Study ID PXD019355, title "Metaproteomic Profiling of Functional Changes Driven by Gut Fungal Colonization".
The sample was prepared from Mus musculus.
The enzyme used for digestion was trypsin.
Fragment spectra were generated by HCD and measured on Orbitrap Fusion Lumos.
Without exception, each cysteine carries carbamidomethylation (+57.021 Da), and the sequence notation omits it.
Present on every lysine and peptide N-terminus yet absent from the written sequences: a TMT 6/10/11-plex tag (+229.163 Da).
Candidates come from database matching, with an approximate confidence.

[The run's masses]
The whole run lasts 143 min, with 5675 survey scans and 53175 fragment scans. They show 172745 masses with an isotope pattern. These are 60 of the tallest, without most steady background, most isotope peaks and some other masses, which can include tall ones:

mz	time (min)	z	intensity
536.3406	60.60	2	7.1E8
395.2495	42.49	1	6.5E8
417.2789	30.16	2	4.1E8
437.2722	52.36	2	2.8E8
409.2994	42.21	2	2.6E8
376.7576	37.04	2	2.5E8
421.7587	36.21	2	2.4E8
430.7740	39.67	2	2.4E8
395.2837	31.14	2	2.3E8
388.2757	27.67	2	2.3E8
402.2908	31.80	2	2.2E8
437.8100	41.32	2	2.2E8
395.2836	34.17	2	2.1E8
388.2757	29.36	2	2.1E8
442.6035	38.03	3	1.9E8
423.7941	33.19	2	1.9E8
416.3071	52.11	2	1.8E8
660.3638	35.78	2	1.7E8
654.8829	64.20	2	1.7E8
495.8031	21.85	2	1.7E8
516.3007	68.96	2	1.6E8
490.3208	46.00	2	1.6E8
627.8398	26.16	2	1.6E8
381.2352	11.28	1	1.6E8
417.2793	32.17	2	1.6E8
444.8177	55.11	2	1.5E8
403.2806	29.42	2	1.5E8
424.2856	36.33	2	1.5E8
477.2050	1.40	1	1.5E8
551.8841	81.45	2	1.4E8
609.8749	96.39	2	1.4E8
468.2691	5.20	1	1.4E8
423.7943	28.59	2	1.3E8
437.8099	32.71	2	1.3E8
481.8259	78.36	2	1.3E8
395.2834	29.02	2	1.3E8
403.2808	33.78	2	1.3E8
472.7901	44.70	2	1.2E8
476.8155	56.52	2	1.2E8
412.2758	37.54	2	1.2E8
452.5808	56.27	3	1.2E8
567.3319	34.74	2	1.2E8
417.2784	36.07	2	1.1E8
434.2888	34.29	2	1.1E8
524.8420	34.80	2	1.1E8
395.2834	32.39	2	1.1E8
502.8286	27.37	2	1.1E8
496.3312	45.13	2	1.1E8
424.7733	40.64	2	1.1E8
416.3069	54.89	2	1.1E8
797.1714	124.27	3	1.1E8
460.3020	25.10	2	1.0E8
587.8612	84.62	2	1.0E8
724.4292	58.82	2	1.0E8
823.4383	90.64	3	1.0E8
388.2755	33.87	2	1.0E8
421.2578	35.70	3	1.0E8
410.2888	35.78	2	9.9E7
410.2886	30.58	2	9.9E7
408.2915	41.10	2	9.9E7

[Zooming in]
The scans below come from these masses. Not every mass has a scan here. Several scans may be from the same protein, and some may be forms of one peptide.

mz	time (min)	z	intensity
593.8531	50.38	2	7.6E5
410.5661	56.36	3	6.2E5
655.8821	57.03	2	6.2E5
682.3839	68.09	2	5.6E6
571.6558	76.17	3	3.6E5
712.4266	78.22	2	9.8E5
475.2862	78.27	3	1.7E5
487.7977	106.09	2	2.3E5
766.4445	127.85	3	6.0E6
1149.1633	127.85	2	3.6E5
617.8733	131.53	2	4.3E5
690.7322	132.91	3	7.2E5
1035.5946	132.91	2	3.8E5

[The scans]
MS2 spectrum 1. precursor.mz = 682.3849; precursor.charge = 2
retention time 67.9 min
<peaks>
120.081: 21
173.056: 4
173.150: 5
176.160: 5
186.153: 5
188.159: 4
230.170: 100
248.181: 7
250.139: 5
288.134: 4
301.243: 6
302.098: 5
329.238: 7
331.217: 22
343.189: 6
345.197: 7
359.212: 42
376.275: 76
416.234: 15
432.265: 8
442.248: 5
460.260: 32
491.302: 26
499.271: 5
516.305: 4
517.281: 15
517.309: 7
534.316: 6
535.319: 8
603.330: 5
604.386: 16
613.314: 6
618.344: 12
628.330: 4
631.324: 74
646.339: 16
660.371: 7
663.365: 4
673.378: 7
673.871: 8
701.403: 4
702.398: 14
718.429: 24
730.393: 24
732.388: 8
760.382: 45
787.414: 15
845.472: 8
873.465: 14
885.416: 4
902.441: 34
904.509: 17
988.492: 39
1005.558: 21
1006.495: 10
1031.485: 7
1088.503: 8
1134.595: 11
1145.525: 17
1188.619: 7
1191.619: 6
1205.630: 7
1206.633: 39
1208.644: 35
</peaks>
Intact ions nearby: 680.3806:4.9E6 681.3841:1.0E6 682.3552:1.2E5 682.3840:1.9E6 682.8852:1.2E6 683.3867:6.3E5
Proposed peptide: ETWNIDK
Conf.: confident, 99%
Peaks accounted for:
- cleaved tag, 230.170
- internal TW, 288.134
- a1, 331.217
- b1, 359.212
- y1, 376.275
- a2, 432.265
- b2-H2O, 442.248
- b2, 460.260
- y2, 491.302
- y3, 604.386
- a3, 618.344
- b3-H2O, 628.330
- b3, 646.339
- precursor-H2O++, 673.378
- precursor-NH3++, 673.871
- y4-NH3, 701.403
- y4, 718.429
- a4, 732.388
- b4, 760.382
- a5, 845.472
- b5, 873.465
- y5, 904.509
- b6, 988.492
- y6, 1005.558

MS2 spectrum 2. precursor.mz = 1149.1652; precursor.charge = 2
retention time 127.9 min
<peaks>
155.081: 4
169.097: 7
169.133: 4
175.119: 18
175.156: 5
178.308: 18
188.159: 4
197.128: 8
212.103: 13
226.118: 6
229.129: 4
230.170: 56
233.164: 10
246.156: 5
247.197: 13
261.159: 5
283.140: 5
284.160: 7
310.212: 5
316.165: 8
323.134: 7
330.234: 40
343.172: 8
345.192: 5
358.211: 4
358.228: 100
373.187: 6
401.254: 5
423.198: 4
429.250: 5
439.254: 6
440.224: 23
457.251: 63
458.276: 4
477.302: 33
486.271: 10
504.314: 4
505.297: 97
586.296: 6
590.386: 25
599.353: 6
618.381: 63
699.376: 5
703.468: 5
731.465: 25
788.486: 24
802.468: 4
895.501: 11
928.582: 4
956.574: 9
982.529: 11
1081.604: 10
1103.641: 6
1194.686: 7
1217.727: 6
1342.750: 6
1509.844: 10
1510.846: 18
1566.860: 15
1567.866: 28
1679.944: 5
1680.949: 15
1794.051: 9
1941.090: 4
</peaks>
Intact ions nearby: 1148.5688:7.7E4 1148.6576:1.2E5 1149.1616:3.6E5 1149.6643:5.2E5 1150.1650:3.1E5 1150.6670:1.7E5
Proposed peptide: QFLLGPAFLVSPVLEPNAR
Conf.: confident, 99%
Peaks accounted for:
- internal GP, 155.081
- internal PA, 169.097
- internal PV-CO, 169.133
- y1, 175.119
- internal PV, 197.128
- internal PN, 212.103
- internal GPA, 226.118
- y2-NH3, 229.129
- cleaved tag, 230.170
- internal FL-CO, 233.164
- y2, 246.156
- internal FL, 261.159
- internal PNA, 283.140
- internal VSP, 284.160
- internal PVL, 310.212
- internal PAF, 316.165
- a1, 330.234
- y3-NH3, 343.172
- b1, 358.228
- internal GPAF, 373.187
- internal PAFL, 429.250
- internal PVLE, 439.254
- y4-NH3, 440.224
- y4, 457.251
- a2, 477.302
- b2, 505.297
- y5, 586.296
- a3, 590.386
- b3, 618.381
- y6, 699.376
- a4, 703.468
- b4, 731.465
- b5, 788.486
- y8, 895.501
- a7, 928.582
- b7, 956.574
- y9, 982.529
- y10, 1081.604
- b8, 1103.641
- y11, 1194.686
- y14, 1509.844
- y14 M+1, 1510.846
- y15, 1566.860
- y15 M+1, 1567.866
- y16, 1679.944

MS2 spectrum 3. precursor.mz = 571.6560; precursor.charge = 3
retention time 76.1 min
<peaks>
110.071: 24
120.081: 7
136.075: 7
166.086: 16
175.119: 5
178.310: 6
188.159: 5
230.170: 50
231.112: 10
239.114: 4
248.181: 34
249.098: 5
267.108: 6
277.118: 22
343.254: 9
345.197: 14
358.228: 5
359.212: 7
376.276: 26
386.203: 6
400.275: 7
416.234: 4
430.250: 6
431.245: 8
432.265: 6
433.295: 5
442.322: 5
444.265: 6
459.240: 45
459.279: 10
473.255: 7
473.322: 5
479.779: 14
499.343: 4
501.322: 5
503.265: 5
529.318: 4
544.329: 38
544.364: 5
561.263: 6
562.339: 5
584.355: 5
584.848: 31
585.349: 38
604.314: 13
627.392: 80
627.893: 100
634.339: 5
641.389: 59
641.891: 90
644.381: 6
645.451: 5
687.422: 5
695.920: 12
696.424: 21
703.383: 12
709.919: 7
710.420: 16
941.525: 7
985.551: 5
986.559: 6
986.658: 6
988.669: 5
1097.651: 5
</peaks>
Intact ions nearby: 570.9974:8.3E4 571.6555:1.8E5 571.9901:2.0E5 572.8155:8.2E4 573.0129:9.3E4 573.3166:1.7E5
Proposed peptide: EGSTVVRPLLHEF
Conf.: confident, 99%
Peaks accounted for:
- H immonium, 110.071
- F immonium, 120.081
- y1, 166.086
- cleaved tag, 230.170
- y2-H2O, 277.118
- b1, 359.212
- b2, 416.234
- b7++, 479.779
- b3, 503.265
- b9++, 584.848
- b9++ M+1, 585.349
- b4, 604.314
- b10++, 641.389
- b10++ M+1, 641.891
- b5, 703.383
- b11++, 709.919
- b7-NH3, 941.525

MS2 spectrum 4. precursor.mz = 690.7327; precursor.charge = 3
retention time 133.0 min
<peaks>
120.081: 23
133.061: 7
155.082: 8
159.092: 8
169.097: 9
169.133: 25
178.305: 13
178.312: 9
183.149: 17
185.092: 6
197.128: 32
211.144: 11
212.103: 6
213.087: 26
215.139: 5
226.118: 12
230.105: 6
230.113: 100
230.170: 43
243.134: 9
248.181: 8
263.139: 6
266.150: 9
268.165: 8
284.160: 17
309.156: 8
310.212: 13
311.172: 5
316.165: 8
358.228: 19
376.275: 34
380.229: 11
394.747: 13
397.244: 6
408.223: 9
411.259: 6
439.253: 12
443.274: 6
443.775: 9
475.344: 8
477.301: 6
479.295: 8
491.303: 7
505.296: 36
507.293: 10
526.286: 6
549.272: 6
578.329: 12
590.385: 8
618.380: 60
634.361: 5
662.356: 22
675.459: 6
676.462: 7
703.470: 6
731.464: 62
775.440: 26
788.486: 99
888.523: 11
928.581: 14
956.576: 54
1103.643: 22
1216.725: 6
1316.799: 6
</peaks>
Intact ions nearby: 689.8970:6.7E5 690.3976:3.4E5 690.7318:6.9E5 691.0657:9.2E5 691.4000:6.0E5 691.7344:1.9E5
Relative to scan 2, this peptide measures about 227.14 Da lighter. Shared peaks include that scan's b1, b2, b3, b4, b5, b7 and b8. Shifted by that mass: that scan's y4 to 230.113 (y2 here).
Proposed peptide: QFLLGPAFLVSPVLEPN
Conf.: confident, 99%
Peaks accounted for:
- F immonium, 120.081
- y1, 133.061
- internal GP, 155.082
- internal PA, 169.097
- internal PV-CO, 169.133
- internal SP, 185.092
- internal PV, 197.128
- y2-H2O, 212.103
- y2-NH3, 213.087
- internal LE-CO, 215.139
- internal GPA, 226.118
- y2, 230.113
- cleaved tag, 230.170
- internal LE, 243.134
- internal VSP-H2O, 266.150
- internal LGP, 268.165
- internal VSP, 284.160
- internal PVL, 310.212
- internal PAF, 316.165
- b1, 358.228
- internal LVSP, 397.244
- internal PVLE, 439.253
- a2, 477.301
- b2, 505.296
- a3, 590.385
- b3, 618.380
- a4, 703.470
- b4, 731.464
- b5, 788.486
- a7, 928.581
- b7, 956.576
- b8, 1103.643
- b9, 1216.725

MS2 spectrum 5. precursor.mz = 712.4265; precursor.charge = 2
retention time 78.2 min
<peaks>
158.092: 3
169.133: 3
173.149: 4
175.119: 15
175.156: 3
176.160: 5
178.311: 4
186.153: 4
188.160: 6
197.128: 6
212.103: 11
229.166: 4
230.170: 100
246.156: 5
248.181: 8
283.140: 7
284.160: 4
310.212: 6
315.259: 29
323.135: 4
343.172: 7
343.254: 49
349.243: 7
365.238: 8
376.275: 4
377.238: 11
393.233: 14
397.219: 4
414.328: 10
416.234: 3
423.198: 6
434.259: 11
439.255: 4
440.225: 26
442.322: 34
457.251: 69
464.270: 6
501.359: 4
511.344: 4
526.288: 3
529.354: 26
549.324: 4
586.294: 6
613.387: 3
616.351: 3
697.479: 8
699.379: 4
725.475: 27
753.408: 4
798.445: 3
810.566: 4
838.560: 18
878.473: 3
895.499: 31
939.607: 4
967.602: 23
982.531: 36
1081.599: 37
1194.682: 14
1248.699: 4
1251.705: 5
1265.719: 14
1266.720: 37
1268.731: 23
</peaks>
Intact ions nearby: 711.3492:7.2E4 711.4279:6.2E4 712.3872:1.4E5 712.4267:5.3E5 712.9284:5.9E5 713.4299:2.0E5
Against scan 2, this peptide measures about 873.48 Da lighter. Shared peaks include that scan's y1, y2, y4, y5, y6, y8, y9 and y10.
Proposed peptide: LVSPVLEPNAR
Conf.: confident, 99%
Peaks accounted for:
- y1-NH3, 158.092
- internal PV-CO, 169.133
- y1, 175.119
- internal PV, 197.128
- internal PN, 212.103
- cleaved tag, 230.170
- y2, 246.156
- internal PNA, 283.140
- internal VSP, 284.160
- internal PVL, 310.212
- a1, 315.259
- y3-NH3, 343.172
- b1, 343.254
- a2, 414.328
- internal PVLE, 439.255
- y4-NH3, 440.225
- b2, 442.322
- y4, 457.251
- a3, 501.359
- b3-H2O, 511.344
- b3, 529.354
- y5, 586.294
- a5, 697.479
- y6, 699.379
- b5, 725.475
- y7, 798.445
- a6, 810.566
- b6, 838.560
- y8-NH3, 878.473
- y8, 895.499
- a7, 939.607
- b7, 967.602
- y9, 982.531
- y10, 1081.599

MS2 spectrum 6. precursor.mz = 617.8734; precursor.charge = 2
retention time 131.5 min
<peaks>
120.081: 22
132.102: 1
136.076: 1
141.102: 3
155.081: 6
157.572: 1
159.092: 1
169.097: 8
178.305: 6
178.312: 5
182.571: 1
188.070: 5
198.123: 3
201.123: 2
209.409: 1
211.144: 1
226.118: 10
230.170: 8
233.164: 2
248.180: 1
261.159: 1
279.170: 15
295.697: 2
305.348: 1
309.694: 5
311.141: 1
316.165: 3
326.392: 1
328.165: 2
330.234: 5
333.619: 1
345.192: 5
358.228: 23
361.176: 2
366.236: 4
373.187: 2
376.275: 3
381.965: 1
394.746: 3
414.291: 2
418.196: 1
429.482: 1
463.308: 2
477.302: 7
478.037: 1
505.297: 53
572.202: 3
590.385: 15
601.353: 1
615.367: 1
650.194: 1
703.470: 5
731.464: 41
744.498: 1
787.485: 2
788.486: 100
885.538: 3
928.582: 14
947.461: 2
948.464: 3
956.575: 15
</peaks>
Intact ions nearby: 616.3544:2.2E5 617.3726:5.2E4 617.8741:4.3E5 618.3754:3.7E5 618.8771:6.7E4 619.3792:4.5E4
Relative to scan 4, this peptide measures about 835.44 Da lighter. Shared peaks include that scan's b1, b2, b4, b5 and b7.
Proposed peptide: QFLLGPAFL
Conf.: confident, 99%
Peaks accounted for:
- F immonium, 120.081
- y1, 132.102
- internal PA-CO, 141.102
- internal GP, 155.081
- internal PA, 169.097
- internal GPA, 226.118
- cleaved tag, 230.170
- y2-H2O, 261.159
- y2, 279.170
- internal PAF, 316.165
- a1, 330.234
- b1, 358.228
- internal GPAF, 373.187
- a2, 477.302
- b2, 505.297
- a3, 590.385
- b3-NH3, 601.353
- a4, 703.470
- b4, 731.464
- b5, 788.486
- b6, 885.538
- a7, 928.582
- b7, 956.575

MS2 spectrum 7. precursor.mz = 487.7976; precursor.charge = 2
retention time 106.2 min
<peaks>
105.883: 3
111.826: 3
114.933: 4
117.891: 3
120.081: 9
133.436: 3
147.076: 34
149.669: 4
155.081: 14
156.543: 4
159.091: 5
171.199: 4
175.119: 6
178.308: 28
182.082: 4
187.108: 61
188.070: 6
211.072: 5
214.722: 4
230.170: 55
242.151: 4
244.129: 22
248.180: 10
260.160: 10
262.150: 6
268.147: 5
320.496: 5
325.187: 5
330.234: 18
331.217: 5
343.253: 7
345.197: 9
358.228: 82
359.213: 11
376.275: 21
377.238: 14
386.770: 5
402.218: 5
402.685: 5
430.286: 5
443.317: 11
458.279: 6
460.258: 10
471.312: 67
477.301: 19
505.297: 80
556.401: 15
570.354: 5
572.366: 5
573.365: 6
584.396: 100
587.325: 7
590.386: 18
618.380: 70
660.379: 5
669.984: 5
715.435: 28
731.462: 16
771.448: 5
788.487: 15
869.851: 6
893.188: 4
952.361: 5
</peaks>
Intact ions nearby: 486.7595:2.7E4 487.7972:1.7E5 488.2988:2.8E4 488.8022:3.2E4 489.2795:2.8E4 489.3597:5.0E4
Against scan 6, the neutral mass is about 260.15 Da lighter. Shared peaks include that scan's b1, b2, b4 and b5.
Proposed peptide: QFLLGPA
Conf.: fairly confident, 95%
Peaks accounted for:
- F immonium, 120.081
- internal GP, 155.081
- y2, 187.108
- cleaved tag, 230.170
- y3, 244.129
- a1, 330.234
- b1, 358.228
- a2, 477.301
- b2, 505.297
- a3, 590.386
- b3, 618.380
- b4, 731.462
- b5, 788.487

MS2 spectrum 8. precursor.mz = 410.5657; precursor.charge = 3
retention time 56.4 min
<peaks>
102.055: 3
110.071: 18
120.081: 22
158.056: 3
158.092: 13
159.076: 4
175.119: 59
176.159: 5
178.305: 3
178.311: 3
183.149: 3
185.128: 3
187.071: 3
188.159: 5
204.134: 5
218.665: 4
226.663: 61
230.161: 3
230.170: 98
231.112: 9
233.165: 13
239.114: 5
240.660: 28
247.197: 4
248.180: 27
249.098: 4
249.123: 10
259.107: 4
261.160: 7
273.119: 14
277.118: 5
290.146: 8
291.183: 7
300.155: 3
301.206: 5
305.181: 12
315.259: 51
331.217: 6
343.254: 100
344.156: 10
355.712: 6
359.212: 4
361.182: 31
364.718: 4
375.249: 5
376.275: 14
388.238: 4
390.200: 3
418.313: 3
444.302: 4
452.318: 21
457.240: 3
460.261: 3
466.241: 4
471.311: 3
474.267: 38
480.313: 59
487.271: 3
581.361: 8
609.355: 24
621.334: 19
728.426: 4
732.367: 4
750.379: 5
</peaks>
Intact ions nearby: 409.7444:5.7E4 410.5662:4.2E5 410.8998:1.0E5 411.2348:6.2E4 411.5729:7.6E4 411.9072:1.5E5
Proposed peptide: LHEFLADR
Conf.: confident, 99%
Peaks accounted for:
- E immonium, 102.055
- H immonium, 110.071
- F immonium, 120.081
- y1-NH3, 158.092
- internal AD-CO, 159.076
- y1, 175.119
- internal LA, 185.128
- internal AD, 187.071
- cleaved tag, 230.170
- internal FL-CO, 233.165
- b2++, 240.660
- internal EF-CO, 249.123
- internal EF-H2O, 259.107
- internal FL, 261.160
- y2-NH3, 273.119
- internal EF, 277.118
- y2, 290.146
- internal LAD, 300.155
- b3++, 305.181
- a1, 315.259
- b1, 343.254
- y3-NH3, 344.156
- y3, 361.182
- internal EFL, 390.200
- a2, 452.318
- y4-NH3, 457.240
- y4, 474.267
- b2, 480.313
- a3, 581.361
- b3, 609.355
- y5, 621.334
- y6-H2O, 732.367
- y6, 750.379

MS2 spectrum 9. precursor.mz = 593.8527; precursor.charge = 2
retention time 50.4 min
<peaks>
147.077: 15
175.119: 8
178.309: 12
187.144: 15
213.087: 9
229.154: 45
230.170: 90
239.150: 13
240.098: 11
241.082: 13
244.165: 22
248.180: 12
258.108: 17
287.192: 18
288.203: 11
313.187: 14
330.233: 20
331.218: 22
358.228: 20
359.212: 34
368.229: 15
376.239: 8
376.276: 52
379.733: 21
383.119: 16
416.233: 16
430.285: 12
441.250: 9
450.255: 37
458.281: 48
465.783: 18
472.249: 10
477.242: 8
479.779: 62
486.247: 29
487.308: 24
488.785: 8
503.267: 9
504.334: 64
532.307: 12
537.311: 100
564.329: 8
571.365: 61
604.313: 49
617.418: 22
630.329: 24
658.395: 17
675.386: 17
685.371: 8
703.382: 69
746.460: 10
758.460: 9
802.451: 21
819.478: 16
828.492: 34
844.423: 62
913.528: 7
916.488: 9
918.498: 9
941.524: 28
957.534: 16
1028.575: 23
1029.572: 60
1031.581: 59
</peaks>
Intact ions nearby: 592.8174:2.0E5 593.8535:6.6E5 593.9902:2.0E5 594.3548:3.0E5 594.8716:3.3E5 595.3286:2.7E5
Against scan 3, this peptide measures about 526.26 Da lighter. Recurring here: scan 3's b1, b2, b3, b4, b5 and b7++.
Proposed peptide: EGSTVVRPL
Conf.: confident, 99%
Peaks accounted for:
- y2, 229.154
- cleaved tag, 230.170
- a1, 331.218
- b1, 359.212
- y3-NH3, 368.229
- b2, 416.233
- b7++, 479.779
- b3, 503.267
- b4, 604.313
- a5, 675.386
- b5-H2O, 685.371
- b5, 703.382
- b6, 802.451
- y8, 828.492
- b7-NH3, 941.524

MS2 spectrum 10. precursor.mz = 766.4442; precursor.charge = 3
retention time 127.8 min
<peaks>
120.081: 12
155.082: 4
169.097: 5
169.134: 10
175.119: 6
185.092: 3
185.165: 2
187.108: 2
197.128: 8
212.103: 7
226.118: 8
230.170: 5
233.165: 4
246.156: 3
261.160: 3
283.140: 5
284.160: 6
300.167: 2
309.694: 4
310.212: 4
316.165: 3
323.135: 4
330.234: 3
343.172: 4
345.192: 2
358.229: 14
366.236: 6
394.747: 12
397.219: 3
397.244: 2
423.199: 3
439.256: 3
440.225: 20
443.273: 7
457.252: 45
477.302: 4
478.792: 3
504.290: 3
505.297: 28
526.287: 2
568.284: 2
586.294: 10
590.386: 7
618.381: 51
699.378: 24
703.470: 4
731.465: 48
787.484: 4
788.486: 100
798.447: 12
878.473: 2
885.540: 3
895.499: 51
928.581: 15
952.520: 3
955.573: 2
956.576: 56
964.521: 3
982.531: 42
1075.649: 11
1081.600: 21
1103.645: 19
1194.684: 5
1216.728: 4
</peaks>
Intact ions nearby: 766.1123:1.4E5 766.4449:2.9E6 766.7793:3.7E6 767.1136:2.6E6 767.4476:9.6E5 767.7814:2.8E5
Same neutral mass as scan 2, at another charge and at about the same time. The peaks in common include scan 2's y2, y4, y5, y6, y8, y9, y10 and y11.
Proposed peptide: QFLLGPAFLVSPVLEPNAR
Conf.: confident, 99%
Peaks accounted for:
- F immonium, 120.081
- internal GP, 155.082
- internal PA, 169.097
- internal PV-CO, 169.134
- y1, 175.119
- internal SP, 185.092
- internal VS, 187.108
- internal PV, 197.128
- internal PN, 212.103
- internal GPA, 226.118
- cleaved tag, 230.170
- internal FL-CO, 233.165
- y2, 246.156
- internal FL, 261.160
- internal PNA, 283.140
- internal VSP, 284.160
- internal PVL, 310.212
- internal PAF, 316.165
- a1, 330.234
- y3-NH3, 343.172
- b1, 358.229
- internal LVSP, 397.244
- internal PVLE, 439.256
- y4-NH3, 440.225
- y4, 457.252
- a2, 477.302
- b2, 505.297
- y5-H2O, 568.284
- y5, 586.294
- a3, 590.386
- b3, 618.381
- y6, 699.378
- a4, 703.470
- b4, 731.465
- b5, 788.486
- y7, 798.447
- y8-NH3, 878.473
- b6, 885.540
- y8, 895.499
- a7, 928.581
- b7, 956.576
- y9-H2O, 964.521
- y9, 982.531
- a8, 1075.649
- y10, 1081.600
- b8, 1103.645
- y11, 1194.684
- b9, 1216.728

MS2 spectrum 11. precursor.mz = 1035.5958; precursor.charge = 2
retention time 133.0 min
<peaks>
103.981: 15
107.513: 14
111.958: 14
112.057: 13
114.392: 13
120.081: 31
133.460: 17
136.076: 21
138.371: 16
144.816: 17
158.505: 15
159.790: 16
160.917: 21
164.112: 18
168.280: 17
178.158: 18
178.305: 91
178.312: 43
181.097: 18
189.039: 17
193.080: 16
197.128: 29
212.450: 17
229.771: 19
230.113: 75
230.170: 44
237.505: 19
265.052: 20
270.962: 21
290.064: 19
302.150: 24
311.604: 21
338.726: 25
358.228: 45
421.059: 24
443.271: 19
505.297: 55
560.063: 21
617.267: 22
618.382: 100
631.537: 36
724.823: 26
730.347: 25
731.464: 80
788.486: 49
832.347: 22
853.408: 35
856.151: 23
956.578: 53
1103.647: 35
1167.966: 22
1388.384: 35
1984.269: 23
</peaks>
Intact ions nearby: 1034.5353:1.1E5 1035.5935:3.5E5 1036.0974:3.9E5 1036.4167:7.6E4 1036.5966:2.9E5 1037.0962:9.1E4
Same neutral mass as scan 4, in a different charge state and at about the same time. Shared peaks include scan 4's b1, b2, b3, b4, b5, b7, b8 and y2.
Proposed peptide: QFLLGPAFLVSPVLEPN
Conf.: confident, 99%
Peaks accounted for:
- F immonium, 120.081
- y2, 230.113
- cleaved tag, 230.170
- b1, 358.228
- b2, 505.297
- b3, 618.382
- b4, 731.464
- b5, 788.486
- b7, 956.578
- b8, 1103.647

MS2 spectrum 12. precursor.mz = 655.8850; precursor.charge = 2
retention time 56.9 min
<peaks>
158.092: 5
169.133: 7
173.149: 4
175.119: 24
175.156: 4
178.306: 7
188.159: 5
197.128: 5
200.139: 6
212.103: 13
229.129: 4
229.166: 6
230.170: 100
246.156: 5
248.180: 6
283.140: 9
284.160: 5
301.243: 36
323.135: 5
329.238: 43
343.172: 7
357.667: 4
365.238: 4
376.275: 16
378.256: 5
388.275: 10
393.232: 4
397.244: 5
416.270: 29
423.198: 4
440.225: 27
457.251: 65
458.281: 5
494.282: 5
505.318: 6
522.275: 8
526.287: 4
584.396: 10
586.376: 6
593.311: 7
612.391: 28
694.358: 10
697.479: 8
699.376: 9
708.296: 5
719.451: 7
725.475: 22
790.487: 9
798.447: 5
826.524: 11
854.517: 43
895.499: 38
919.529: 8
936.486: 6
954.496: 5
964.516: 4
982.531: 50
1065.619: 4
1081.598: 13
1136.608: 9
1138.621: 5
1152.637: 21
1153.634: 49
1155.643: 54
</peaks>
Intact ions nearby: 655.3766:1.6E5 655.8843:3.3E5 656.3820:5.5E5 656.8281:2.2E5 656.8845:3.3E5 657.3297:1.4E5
Compared with scan 5, this peptide measures about 113.08 Da lighter. The peaks in common include scan 5's y1, y2, y4, y6, y7, y8 and y9. Shifted by that mass: scan 5's b2 to 329.238 (b1 here), b3 to 416.270 (b2 here), b5 to 612.391 (b4 here), b6 to 725.475 (b5 here), b7 to 854.517 (b6 here).
Proposed peptide: VSPVLEPNAR
Conf.: confident, 99%
Peaks accounted for:
- y1-NH3, 158.092
- internal PV-CO, 169.133
- y1, 175.119
- internal PV, 197.128
- internal PN, 212.103
- y2-NH3, 229.129
- cleaved tag, 230.170
- y2, 246.156
- internal PNA, 283.140
- internal SPV, 284.160
- a1, 301.243
- b1, 329.238
- y3-NH3, 343.172
- a2, 388.275
- internal SPVL, 397.244
- b2, 416.270
- y4-NH3, 440.225
- y4, 457.251
- a4, 584.396
- b4, 612.391
- a5, 697.479
- y6, 699.376
- b5, 725.475
- y7, 798.447
- a6, 826.524
- b6, 854.517
- y8, 895.499
- y9-H2O, 964.516
- y9, 982.531
- b8, 1065.619

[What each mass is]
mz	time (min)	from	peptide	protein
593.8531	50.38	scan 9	EGSTVVRPL	Mgam
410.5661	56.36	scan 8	LHEFLADR	Mgam
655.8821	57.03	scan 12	VSPVLEPNAR	Mgam
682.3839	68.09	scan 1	ETWNIDK	Mgam
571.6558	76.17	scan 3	EGSTVVRPLLHEF	Mgam
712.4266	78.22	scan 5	LVSPVLEPNAR	Mgam
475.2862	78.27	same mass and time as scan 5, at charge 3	LVSPVLEPNAR	Mgam
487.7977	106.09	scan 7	QFLLGPA	Mgam
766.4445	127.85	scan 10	QFLLGPAFLVSPVLEPNAR	Mgam
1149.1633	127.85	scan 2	QFLLGPAFLVSPVLEPNAR	Mgam
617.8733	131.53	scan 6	QFLLGPAFL	Mgam
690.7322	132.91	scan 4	QFLLGPAFLVSPVLEPN	Mgam
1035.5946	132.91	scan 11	QFLLGPAFLVSPVLEPN	Mgam

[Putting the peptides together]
- Scans 1, 2, 3, 4, 5, 6, 7, 8, 9, 10, 11 and 12: 10 peptides of Sucrase-isomaltase, intestinal (Mgam, A0A571BF69). These scans cover residues 1603-1645 of its 3616 residues.